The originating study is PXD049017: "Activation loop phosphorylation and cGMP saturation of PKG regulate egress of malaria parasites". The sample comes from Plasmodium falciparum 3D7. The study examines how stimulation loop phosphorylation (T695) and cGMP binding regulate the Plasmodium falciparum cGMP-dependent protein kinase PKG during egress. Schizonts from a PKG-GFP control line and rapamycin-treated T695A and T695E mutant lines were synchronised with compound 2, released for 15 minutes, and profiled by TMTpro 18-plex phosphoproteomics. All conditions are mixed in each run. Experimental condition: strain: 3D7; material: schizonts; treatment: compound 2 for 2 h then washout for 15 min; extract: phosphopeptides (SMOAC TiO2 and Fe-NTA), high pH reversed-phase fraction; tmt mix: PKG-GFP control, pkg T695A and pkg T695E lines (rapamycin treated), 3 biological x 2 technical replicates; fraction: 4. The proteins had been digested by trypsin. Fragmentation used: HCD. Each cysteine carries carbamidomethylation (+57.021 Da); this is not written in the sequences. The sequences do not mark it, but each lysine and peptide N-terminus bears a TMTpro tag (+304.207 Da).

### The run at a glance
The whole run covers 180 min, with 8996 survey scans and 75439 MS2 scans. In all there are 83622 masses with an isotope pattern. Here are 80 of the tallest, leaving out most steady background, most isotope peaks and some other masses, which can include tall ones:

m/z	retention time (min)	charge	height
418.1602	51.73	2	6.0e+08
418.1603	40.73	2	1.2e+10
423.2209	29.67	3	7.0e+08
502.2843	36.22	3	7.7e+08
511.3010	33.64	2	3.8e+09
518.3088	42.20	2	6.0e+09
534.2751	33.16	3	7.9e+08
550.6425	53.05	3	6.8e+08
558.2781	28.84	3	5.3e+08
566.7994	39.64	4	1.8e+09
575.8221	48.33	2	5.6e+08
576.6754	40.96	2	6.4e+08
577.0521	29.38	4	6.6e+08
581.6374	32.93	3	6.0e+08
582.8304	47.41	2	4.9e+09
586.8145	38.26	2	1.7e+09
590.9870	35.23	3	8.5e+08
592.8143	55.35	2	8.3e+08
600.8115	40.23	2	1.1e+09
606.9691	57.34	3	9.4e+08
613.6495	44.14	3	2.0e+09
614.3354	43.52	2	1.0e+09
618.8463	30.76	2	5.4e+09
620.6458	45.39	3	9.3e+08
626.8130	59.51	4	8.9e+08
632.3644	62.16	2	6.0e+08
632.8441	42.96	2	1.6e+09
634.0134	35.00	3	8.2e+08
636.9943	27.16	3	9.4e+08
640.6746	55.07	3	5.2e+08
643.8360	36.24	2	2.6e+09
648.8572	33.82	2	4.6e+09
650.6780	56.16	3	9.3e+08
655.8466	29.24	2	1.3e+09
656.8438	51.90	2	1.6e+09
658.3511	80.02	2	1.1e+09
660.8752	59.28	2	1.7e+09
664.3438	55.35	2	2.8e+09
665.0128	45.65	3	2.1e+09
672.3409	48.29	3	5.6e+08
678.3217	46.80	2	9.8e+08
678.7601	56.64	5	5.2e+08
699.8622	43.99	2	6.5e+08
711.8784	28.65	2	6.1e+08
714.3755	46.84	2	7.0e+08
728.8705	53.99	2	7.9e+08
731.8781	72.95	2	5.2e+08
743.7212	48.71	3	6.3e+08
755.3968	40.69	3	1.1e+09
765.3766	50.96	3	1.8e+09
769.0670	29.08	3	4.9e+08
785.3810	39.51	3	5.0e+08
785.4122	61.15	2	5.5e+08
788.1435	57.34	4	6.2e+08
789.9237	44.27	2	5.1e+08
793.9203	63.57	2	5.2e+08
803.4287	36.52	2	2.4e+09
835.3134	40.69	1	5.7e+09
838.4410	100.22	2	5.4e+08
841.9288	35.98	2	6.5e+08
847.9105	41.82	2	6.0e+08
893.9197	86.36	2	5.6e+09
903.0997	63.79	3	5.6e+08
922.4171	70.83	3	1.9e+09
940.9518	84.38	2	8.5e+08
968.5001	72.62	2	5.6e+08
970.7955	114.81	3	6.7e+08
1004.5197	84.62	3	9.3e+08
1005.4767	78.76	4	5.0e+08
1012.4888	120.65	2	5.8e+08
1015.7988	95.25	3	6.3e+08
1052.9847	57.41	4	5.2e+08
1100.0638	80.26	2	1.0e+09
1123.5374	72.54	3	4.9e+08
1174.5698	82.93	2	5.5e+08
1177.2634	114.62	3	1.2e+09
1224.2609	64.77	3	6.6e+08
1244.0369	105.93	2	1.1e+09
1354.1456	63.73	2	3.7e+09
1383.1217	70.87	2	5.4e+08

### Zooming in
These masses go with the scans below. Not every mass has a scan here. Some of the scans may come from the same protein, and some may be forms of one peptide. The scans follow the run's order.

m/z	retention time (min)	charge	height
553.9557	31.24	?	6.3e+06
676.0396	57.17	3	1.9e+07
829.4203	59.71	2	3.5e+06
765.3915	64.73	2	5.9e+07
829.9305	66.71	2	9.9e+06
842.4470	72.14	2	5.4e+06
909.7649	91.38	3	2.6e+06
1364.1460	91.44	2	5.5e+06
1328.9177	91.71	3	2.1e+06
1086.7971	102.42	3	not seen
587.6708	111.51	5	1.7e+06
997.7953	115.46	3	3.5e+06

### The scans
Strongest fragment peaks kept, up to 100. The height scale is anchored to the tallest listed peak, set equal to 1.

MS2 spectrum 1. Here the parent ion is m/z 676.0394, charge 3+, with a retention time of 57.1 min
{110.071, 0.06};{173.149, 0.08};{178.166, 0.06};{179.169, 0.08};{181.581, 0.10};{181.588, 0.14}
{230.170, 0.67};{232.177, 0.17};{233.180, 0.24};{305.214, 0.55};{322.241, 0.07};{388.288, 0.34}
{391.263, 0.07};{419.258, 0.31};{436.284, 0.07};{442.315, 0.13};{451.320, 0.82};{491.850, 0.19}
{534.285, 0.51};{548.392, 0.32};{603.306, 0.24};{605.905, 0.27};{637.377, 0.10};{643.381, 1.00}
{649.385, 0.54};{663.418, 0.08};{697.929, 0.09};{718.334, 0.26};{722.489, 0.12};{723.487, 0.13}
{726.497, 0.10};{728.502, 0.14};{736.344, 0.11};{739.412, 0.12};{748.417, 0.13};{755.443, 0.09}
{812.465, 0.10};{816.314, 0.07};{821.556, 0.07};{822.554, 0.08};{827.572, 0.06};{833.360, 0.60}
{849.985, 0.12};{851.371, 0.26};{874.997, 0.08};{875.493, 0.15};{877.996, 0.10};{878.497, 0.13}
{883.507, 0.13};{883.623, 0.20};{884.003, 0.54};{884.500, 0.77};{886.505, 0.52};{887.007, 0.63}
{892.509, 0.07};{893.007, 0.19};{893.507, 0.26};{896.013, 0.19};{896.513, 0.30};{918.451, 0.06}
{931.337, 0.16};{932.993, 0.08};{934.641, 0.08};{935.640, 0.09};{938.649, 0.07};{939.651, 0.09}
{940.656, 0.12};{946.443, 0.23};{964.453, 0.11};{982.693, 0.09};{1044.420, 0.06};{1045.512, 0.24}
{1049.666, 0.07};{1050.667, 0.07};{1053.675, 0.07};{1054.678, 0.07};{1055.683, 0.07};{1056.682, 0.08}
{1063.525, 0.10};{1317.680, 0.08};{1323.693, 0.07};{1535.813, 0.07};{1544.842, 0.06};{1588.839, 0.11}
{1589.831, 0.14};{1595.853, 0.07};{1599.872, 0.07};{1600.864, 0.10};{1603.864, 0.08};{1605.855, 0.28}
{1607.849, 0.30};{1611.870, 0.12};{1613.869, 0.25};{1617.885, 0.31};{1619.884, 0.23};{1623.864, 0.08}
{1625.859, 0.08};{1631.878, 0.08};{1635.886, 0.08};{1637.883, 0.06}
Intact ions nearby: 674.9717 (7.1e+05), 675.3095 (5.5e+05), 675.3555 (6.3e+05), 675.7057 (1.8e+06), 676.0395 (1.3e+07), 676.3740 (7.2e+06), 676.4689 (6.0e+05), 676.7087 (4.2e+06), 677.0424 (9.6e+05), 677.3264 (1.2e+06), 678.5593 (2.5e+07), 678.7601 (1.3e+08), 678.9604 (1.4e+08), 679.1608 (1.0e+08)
Annotated peaks:
451.320,y1+
883.623,y2+
442.315,y2++
982.693,y3+
491.850,y3++
548.392,y4++
605.905,y5++
663.418,y6++
1607.849,y8+
419.258,b1+
534.285,b2+
816.314,b4+
931.337,b5+
1044.420,b6+
697.929,y7-H3PO4++
1589.831,y8-H2O+
755.443,y8-H3PO4++
603.306,b3-H3PO4+
718.334,b4-H3PO4+
833.360,b5-H3PO4+
946.443,b6-H3PO4+
1045.512,b7-H3PO4+
739.412,b8-H3PO4++
391.263,a1+
643.381,precursor-H3PO4+++
305.214,tag ion
Ranking:
#1 NDS(ph)DDIVKK, 99%

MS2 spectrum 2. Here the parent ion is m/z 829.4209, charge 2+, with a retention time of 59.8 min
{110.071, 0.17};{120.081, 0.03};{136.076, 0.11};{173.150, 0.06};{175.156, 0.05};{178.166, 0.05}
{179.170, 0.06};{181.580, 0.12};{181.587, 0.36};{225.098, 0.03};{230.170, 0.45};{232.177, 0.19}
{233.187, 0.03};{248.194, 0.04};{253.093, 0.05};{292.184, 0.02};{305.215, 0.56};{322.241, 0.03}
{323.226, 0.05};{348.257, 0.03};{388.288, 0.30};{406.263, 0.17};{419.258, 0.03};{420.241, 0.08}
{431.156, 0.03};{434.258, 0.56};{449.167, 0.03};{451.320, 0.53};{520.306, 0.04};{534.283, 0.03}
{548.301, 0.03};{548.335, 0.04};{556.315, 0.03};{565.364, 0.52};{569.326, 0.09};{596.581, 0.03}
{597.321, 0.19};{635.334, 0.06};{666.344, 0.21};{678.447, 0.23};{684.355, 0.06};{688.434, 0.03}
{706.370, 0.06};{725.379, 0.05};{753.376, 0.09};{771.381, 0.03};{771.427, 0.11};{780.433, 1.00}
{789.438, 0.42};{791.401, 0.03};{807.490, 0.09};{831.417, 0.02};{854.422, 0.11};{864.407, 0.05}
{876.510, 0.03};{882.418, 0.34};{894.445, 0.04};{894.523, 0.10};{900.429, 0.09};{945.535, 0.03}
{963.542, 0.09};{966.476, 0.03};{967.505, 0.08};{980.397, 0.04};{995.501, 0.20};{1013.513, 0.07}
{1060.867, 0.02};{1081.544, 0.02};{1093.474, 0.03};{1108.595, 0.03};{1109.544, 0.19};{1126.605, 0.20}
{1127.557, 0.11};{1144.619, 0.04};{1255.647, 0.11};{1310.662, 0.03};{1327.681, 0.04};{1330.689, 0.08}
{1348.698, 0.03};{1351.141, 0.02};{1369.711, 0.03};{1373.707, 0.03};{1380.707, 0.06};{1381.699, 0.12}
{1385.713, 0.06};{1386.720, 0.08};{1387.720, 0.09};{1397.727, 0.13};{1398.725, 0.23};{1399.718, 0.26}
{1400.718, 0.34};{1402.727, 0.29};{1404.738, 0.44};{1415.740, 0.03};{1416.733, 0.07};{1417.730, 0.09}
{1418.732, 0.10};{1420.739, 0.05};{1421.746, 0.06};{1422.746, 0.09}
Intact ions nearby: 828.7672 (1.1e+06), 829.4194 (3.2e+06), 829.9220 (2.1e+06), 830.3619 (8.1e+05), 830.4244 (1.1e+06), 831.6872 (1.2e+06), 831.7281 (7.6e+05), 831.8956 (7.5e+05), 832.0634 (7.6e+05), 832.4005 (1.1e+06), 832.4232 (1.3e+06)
Annotated peaks:
451.320,y1+
565.364,y2+
678.447,y3+
807.490,y4+
894.523,y5+
434.258,b1+
597.321,b2+
980.397,b5+
1093.474,b6+
548.335,y2-NH3+
876.510,y5-H2O+
963.542,y6-H3PO4+
1126.605,y7-H3PO4+
666.344,b3-H3PO4+
753.376,b4-H3PO4+
882.418,b5-H3PO4+
995.501,b6-H3PO4+
1109.544,b7-H3PO4+
406.263,a1+
569.326,a2+
780.433,precursor-H3PO4++
136.076,immonium Y
305.215,tag ion
Ranking:
#1 EYS(ph)SEINK, 50%
#2 EYSS(ph)EINK, 50%
These differ only in where the modification sits.

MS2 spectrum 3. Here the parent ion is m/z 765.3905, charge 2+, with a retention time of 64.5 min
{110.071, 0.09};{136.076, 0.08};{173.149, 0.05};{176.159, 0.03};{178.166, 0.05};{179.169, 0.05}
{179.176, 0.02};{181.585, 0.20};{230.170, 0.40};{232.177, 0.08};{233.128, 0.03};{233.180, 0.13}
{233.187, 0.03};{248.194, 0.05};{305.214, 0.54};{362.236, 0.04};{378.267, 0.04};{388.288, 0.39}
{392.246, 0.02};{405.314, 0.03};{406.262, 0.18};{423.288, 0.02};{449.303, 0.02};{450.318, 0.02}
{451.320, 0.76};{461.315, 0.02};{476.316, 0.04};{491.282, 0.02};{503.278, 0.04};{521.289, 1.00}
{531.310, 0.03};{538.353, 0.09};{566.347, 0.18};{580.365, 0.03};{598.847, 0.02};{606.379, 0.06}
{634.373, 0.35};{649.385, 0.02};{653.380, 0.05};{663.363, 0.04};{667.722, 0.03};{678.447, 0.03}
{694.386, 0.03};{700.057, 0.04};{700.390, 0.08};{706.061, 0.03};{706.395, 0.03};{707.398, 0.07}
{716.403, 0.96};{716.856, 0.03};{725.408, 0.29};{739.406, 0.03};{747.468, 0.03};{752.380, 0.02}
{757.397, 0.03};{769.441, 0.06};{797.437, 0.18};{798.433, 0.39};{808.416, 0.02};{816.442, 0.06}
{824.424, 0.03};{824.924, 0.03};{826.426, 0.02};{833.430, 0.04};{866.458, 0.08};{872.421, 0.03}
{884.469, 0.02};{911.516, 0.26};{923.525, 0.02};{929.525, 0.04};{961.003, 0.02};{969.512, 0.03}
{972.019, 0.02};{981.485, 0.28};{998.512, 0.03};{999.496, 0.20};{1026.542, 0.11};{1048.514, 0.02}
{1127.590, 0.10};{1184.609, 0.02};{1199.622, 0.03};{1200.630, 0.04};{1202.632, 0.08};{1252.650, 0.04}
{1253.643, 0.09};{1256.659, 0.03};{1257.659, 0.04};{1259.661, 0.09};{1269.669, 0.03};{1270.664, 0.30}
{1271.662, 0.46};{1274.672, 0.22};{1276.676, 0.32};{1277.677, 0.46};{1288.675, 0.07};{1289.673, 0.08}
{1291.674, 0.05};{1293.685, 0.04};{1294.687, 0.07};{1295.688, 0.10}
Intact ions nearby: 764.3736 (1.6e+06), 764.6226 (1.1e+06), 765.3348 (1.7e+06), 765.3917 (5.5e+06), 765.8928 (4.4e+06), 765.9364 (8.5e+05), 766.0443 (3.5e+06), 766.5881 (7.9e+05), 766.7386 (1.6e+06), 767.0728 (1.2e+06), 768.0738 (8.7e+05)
Annotated peaks:
451.320,y1+
566.347,y2+
406.262,b1+
521.289,b2+
634.373,b3+
797.437,b4+
798.433,y4-H3PO4+
911.516,y5-H3PO4+
1026.542,y6-H3PO4+
503.278,b2-H2O+
866.458,b5-H3PO4+
981.485,b6-H3PO4+
378.267,a1+
606.379,a3+
769.441,a4+
716.403,precursor-H3PO4++
136.076,immonium Y
305.214,tag ion
Ranking:
#1 TDIYS(ph)DK, 99%

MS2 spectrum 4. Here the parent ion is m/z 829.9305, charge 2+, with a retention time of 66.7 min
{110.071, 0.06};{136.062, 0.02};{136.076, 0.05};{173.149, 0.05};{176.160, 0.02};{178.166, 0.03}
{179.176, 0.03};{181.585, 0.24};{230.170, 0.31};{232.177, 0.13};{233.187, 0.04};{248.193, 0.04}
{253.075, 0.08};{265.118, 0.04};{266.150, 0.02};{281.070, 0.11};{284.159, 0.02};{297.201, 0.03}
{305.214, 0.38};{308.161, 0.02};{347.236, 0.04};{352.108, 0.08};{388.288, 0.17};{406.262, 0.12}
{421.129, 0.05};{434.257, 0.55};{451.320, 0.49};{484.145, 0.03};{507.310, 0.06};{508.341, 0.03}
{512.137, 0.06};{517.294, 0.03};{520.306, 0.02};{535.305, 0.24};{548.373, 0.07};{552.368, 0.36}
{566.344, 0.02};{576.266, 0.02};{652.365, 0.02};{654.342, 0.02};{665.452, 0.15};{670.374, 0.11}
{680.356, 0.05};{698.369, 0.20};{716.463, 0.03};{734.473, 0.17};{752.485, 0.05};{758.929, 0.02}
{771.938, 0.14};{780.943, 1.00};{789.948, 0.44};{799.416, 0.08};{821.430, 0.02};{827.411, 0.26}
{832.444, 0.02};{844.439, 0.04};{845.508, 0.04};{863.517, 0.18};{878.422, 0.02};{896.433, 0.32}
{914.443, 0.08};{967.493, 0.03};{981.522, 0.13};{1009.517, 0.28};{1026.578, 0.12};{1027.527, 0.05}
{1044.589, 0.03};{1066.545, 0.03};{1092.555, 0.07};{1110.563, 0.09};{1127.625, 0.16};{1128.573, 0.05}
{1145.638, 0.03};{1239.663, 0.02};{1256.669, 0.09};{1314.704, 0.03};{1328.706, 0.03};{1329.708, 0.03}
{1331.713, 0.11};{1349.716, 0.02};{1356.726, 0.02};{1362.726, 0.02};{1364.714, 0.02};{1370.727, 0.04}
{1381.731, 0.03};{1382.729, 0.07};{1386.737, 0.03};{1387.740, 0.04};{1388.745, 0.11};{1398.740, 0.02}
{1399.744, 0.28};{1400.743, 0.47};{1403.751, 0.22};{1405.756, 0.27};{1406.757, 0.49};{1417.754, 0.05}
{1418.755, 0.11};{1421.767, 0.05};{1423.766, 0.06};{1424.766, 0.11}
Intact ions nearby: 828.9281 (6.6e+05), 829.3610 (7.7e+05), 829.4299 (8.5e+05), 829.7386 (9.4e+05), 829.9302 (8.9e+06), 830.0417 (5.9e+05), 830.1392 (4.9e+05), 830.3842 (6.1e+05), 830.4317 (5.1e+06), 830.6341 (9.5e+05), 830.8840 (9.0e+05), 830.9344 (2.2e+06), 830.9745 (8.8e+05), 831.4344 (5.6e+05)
Annotated peaks:
451.320,y1+
552.368,y2+
665.452,y3+
832.444,y4+
434.257,b1+
535.305,b2+
698.369,b3+
827.411,b4+
734.473,y4-H3PO4+
863.517,y5-H3PO4+
1026.578,y6-H3PO4+
1127.625,y7-H3PO4+
517.294,b2-H2O+
680.356,b3-H2O+
896.433,b5-H3PO4+
1009.517,b6-H3PO4+
1110.563,b7-H3PO4+
406.262,a1+
507.310,a2+
670.374,a3+
799.416,a4+
780.943,precursor-H3PO4++
265.118,TY internal
136.076,immonium Y
305.214,tag ion
Ranking:
#1 ETYES(ph)ITK, 99%

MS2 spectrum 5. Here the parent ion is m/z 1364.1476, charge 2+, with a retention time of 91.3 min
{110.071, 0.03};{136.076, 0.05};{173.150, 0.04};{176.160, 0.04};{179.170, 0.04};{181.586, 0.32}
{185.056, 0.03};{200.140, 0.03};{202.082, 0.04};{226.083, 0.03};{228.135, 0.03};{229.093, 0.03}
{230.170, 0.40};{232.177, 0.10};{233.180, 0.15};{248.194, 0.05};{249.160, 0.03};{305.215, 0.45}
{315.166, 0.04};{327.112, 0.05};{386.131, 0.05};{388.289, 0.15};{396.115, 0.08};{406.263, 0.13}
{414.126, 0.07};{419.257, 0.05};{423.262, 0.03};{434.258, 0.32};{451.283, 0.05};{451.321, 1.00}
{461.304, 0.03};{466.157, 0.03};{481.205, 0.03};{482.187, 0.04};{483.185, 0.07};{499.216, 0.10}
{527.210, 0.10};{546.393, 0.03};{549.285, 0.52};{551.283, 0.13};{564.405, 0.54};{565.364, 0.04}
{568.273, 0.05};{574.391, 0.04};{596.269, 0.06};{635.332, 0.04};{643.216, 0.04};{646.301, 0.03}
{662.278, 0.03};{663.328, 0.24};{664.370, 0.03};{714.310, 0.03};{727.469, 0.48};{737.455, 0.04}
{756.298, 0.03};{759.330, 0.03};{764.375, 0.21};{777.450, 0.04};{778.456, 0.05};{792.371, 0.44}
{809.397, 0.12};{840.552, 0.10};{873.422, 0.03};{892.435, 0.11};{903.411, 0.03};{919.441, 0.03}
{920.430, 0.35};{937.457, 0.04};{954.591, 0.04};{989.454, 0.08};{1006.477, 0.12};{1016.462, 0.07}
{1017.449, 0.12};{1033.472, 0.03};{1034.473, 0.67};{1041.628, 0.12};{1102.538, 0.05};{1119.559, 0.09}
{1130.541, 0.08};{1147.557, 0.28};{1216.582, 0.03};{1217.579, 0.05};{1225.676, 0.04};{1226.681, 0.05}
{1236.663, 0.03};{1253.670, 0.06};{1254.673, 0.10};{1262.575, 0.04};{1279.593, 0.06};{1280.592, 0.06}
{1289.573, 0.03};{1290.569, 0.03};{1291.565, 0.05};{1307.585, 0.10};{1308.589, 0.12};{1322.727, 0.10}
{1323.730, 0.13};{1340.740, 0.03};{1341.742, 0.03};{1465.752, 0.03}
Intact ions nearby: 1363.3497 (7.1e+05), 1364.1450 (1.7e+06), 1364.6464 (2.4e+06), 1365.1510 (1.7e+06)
Annotated peaks:
451.321,y1+
564.405,y2+
727.469,y3+
840.552,y4+
954.591,y5+
1041.628,y6+
434.258,b1+
549.285,b2+
663.328,b3+
792.371,b4+
920.430,b5+
1034.473,b6+
1147.557,b7+
1307.585,b8+
546.393,y2-H2O+
1225.676,y8-H3PO4+
1322.727,y9-H3PO4+
646.301,b3-NH3+
903.411,b5-NH3+
1016.462,b6-H2O+
1017.449,b6-NH3+
1289.573,b8-H2O+
1290.569,b8-NH3+
406.263,a1+
635.332,a3+
764.375,a4+
892.435,a5+
1006.477,a6+
1119.559,a7+
1279.593,a8+
200.140,NI-CO internal
202.082,SN internal
228.135,NI internal
315.166,SNI internal
136.076,immonium Y
305.215,tag ion
1226.681,y8-H3PO4+ isotope
1280.592,a8+ isotope
1308.589,b8+ isotope
1323.730,y9-H3PO4+ isotope
Ranking:
#1 EDNEQNICPS(ph)DSNIYLK, 98%

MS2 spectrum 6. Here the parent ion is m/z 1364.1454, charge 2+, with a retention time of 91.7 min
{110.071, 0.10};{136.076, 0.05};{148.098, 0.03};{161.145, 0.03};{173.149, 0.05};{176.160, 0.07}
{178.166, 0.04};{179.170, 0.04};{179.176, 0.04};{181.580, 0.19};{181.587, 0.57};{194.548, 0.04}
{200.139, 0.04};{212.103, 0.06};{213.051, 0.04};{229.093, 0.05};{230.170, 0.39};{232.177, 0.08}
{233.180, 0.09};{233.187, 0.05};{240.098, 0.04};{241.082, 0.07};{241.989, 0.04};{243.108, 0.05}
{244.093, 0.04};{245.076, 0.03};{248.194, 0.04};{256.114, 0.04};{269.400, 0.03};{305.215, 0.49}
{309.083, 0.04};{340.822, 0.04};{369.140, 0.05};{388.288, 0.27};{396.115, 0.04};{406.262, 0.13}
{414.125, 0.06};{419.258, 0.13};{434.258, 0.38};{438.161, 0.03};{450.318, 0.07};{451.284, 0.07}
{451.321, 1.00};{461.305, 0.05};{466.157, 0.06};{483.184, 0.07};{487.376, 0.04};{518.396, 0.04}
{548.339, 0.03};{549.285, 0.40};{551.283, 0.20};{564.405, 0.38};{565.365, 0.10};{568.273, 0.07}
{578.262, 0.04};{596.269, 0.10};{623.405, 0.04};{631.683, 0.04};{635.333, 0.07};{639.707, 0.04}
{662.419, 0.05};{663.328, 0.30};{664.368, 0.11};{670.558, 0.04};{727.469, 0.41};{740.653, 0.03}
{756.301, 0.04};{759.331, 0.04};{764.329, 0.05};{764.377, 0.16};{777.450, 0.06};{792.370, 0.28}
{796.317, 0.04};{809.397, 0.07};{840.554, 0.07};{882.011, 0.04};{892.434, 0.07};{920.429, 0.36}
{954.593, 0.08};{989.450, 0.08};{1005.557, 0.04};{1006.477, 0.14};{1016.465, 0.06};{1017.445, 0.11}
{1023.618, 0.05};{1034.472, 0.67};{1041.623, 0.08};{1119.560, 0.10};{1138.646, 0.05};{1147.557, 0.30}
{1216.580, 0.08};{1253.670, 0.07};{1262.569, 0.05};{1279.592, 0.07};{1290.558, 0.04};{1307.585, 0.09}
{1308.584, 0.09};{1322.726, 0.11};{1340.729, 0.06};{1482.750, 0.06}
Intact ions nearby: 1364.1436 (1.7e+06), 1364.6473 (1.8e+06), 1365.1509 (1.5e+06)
Same precursor as scan 5 and at about the same time. The peaks in common include scan 5's b7+, b8+, y1+, y2+, y3+, y4+, y5+ and y6+.
Annotated peaks:
451.321,y1+
564.405,y2+
727.469,y3+
840.554,y4+
954.593,y5+
1041.623,y6+
434.258,b1+
549.285,b2+
663.328,b3+
792.370,b4+
920.429,b5+
1034.472,b6+
1147.557,b7+
1307.585,b8+
1023.618,y6-H2O+
1138.646,y7-H2O+
1322.726,y9-H3PO4+
1482.750,y10-H3PO4+
1016.465,b6-H2O+
1017.445,b6-NH3+
1290.558,b8-NH3+
406.262,a1+
635.333,a3+
764.377,a4+
892.434,a5+
1006.477,a6+
1119.560,a7+
1279.592,a8+
243.108,QN internal
244.093,NE internal
136.076,immonium Y
305.215,tag ion
1308.584,b8+ isotope
Ranking:
#1 EDNEQNICPS(ph)DSNIYLK, 55%
#2 EDNEQNICPSDS(ph)NIYLK, 40%
These differ only in where the modification sits.

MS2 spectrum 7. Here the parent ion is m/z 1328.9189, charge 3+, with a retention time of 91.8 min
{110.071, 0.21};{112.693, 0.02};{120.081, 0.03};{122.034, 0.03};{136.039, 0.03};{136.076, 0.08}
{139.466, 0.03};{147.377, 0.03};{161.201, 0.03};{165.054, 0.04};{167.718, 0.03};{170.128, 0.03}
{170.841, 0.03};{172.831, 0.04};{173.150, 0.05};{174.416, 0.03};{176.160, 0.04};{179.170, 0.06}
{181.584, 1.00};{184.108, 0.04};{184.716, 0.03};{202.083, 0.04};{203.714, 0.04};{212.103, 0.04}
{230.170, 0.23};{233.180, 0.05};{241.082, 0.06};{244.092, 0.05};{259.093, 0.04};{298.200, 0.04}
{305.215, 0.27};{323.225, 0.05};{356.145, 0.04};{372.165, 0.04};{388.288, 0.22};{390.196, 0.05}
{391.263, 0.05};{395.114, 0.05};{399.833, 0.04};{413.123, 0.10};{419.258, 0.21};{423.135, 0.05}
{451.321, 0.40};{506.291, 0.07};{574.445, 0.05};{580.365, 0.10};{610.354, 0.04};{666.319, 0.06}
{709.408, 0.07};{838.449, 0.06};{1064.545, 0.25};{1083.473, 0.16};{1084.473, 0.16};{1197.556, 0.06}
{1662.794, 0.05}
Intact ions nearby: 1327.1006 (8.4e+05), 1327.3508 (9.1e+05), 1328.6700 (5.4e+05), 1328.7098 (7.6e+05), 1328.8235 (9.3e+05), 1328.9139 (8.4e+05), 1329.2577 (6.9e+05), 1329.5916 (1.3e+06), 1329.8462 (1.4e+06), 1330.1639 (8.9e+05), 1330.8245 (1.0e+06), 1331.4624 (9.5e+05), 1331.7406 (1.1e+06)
Annotated peaks:
451.321,y1+
580.365,y2+
709.408,y3+
838.449,y4+
1064.545,y6+
419.258,b1+
506.291,b2+
666.319,b3+
1083.473,b7+
391.263,a1+
356.145,PEE internal
413.123,HCD internal
423.135,CDF internal
110.071,immonium H
120.081,immonium F
305.215,tag ion
1084.473,b7+ isotope
Ranking:
#1 NSCTNSDILNNDDNSS(ph)IHCDFIPEEEEK, 45%
#2 NSCTNSDILNNDDNS(ph)SIHCDFIPEEEEK, 40%
These differ only in where the modification sits.

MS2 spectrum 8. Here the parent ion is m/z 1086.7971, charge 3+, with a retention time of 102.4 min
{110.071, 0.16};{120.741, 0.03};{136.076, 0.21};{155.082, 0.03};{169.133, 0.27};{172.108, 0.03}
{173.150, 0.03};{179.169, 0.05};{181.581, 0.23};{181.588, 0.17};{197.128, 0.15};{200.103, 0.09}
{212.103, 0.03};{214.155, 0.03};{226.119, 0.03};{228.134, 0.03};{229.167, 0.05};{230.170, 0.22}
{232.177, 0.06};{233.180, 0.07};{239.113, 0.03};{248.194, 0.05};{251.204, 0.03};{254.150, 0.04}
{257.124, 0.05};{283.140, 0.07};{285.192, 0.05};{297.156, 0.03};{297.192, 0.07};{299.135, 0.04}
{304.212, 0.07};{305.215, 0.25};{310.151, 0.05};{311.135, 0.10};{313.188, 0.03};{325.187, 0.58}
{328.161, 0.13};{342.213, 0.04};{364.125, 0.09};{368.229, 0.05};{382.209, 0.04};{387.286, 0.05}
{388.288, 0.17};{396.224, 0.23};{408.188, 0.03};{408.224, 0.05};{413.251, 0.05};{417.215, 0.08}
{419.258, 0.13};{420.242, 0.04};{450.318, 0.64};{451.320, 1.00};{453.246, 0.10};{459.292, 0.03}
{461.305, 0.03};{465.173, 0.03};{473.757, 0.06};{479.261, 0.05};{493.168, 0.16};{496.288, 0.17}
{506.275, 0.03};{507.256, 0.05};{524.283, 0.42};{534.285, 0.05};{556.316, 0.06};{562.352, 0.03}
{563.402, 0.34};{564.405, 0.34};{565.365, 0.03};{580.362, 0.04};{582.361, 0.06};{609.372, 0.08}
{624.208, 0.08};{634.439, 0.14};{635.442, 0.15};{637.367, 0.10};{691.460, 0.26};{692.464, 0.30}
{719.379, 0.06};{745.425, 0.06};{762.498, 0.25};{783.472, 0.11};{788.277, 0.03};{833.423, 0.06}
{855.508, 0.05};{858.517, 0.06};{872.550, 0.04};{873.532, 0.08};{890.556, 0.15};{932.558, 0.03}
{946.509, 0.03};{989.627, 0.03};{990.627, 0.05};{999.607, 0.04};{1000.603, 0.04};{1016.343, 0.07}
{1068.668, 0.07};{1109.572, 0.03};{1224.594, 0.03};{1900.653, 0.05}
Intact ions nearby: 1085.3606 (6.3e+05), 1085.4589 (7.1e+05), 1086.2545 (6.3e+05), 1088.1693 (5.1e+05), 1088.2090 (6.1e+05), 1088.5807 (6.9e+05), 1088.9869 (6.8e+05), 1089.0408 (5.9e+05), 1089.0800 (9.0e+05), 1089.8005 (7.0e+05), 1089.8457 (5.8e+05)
Annotated peaks:
451.320,y1+
582.361,y2+
745.425,y3+
419.258,b1+
556.316,b2+
719.379,b3+
833.423,b4+
417.215,b4++
946.509,b5+
473.757,b5++
1109.572,b6+
1224.594,b7+
110.071,immonium H
136.076,immonium Y
305.215,tag ion
Ranking:
#1 NHYNLYDS(ph)NSM(ox)TS(ph)YEDVYMK, 15%
#2 NHYNLYDS(ph)NS(ph)M(ox)TSYEDVYMK, 15%
#3 NHYNLYDS(ph)NSM(ox)TSY(ph)EDVYMK, 10%
#4 NHYNLYDS(ph)NSM(ox)T(ph)SYEDVYMK, 10%
These differ only in where the modification sits.

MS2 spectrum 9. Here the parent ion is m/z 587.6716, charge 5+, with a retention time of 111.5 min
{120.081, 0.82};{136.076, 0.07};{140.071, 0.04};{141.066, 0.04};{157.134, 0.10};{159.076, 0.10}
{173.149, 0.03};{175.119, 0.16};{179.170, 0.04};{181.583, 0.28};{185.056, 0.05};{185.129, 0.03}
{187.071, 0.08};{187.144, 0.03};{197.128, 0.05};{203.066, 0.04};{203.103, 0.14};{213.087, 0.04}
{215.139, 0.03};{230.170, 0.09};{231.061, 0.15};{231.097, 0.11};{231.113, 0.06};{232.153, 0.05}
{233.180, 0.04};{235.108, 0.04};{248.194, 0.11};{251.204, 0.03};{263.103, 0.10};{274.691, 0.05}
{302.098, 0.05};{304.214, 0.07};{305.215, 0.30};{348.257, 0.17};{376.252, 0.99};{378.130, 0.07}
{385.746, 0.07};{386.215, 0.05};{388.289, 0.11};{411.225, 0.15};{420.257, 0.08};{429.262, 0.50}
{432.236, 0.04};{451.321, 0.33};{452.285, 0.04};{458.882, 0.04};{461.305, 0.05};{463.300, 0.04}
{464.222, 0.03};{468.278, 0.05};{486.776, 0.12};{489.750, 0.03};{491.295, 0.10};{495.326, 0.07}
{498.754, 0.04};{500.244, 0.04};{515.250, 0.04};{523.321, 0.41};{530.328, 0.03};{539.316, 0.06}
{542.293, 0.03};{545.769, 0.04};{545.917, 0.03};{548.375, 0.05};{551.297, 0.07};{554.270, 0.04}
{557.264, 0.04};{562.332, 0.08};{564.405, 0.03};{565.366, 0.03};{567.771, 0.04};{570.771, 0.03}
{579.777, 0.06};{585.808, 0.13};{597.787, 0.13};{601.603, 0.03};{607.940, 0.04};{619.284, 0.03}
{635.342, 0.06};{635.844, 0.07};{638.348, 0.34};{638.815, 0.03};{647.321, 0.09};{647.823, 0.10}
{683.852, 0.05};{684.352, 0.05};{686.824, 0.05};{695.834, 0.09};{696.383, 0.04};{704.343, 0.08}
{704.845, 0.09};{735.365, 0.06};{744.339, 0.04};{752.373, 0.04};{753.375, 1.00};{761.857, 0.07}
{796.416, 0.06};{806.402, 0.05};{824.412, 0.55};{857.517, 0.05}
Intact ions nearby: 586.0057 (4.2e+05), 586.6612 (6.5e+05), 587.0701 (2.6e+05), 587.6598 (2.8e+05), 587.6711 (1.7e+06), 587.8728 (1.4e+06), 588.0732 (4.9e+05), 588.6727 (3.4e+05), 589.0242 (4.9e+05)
Annotated peaks: no ion series assigned
Ranking: none found

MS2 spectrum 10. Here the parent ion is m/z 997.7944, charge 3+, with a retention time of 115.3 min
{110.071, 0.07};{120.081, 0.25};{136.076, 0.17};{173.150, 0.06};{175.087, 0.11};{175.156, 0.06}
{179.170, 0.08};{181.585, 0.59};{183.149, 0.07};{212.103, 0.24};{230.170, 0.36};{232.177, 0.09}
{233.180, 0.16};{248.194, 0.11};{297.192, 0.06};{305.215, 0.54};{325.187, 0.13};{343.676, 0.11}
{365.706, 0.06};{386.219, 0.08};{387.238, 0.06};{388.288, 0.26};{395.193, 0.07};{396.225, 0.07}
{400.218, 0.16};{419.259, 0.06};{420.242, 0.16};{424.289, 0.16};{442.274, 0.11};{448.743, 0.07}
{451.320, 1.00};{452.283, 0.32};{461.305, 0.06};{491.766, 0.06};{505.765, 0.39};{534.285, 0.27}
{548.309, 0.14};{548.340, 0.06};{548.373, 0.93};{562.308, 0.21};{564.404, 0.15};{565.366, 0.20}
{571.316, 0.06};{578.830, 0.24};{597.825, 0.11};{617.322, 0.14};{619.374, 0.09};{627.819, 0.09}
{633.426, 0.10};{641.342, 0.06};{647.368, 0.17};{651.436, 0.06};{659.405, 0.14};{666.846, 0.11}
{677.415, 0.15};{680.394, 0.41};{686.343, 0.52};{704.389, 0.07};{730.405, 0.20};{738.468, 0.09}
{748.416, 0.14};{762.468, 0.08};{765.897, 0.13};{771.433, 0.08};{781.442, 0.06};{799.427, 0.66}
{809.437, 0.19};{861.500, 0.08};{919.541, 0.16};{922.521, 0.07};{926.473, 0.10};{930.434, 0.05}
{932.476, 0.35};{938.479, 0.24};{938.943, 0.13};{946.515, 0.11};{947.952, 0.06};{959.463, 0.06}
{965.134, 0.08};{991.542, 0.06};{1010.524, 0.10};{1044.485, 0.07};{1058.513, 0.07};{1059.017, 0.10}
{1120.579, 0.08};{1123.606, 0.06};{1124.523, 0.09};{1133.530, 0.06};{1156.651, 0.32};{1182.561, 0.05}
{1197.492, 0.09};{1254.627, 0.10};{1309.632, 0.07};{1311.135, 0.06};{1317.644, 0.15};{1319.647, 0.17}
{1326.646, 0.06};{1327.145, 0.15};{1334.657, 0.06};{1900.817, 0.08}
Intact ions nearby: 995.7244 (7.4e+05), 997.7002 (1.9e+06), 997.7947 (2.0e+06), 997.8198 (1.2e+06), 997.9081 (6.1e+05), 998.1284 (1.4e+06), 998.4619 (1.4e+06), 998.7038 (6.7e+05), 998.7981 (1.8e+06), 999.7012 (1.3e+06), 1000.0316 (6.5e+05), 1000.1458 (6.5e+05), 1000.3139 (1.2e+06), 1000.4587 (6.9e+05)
Annotated peaks:
451.320,y1+
548.373,y2+
677.415,y3+
919.541,y5+
452.283,b1+
565.366,b2+
680.394,b3+
809.437,b4+
922.521,b5+
659.405,y3-H2O+
1334.657,y9-H3PO4+
991.542,b6-H3PO4+
1120.579,b7-H3PO4+
1044.485,b15-H3PO4++
424.289,a1+
781.442,a4+
965.134,precursor-H3PO4+++
120.081,immonium F
305.215,tag ion
Ranking:
#1 FLDEIS(ph)EANRS(ph)ACDLEEPK, 99%

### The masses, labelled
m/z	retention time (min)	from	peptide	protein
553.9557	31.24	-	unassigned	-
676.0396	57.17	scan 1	NDS(ph)DDIVKK	BSD-domain protein, putative (Q8I303)
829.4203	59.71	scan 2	EYS(ph)SEINK (site uncertain)	BSD-domain protein, putative (Q8I303)
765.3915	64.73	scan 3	TDIYS(ph)DK	Uncharacterized protein (A0A5K1K8M0)
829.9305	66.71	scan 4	ETYES(ph)ITK	Uncharacterized protein (A0A5K1K8M0)
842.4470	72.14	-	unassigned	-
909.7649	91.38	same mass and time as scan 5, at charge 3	EDNEQNICPS(ph)DSNIYLK	BSD-domain protein, putative (Q8I303)
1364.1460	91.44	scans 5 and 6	EDNEQNICPS(ph)DSNIYLK	BSD-domain protein, putative (Q8I303)
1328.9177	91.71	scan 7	NSCTNSDILNNDDNSS(ph)IHCDFIPEEEEK (site uncertain)	Uncharacterized protein (A0A5K1K8M0)
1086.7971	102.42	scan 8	NHYNLYDS(ph)NSM(ox)TS(ph)YEDVYMK (only a guess)	BSD-domain protein, putative (Q8I303), if the peptide is right
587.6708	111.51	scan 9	unassigned	-
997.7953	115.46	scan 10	FLDEIS(ph)EANRS(ph)ACDLEEPK	BSD-domain protein, putative (Q8I303)

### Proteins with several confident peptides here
- Scans 1, 2, 5, 6 and 10: 4 peptides of BSD-domain protein, putative (PF3D7_0914900, Q8I303). These scans cover residues 345-352, 513-529, 551-569 and 663-671 of its 709 residues. Scan 8 may belong here too.
- Scans 3, 4 and 7: 3 peptides of Uncharacterized protein (PF3D7_1338700, A0A5K1K8M0). These scans cover residues 132-138, 201-208 and 273-300 of its 622 residues.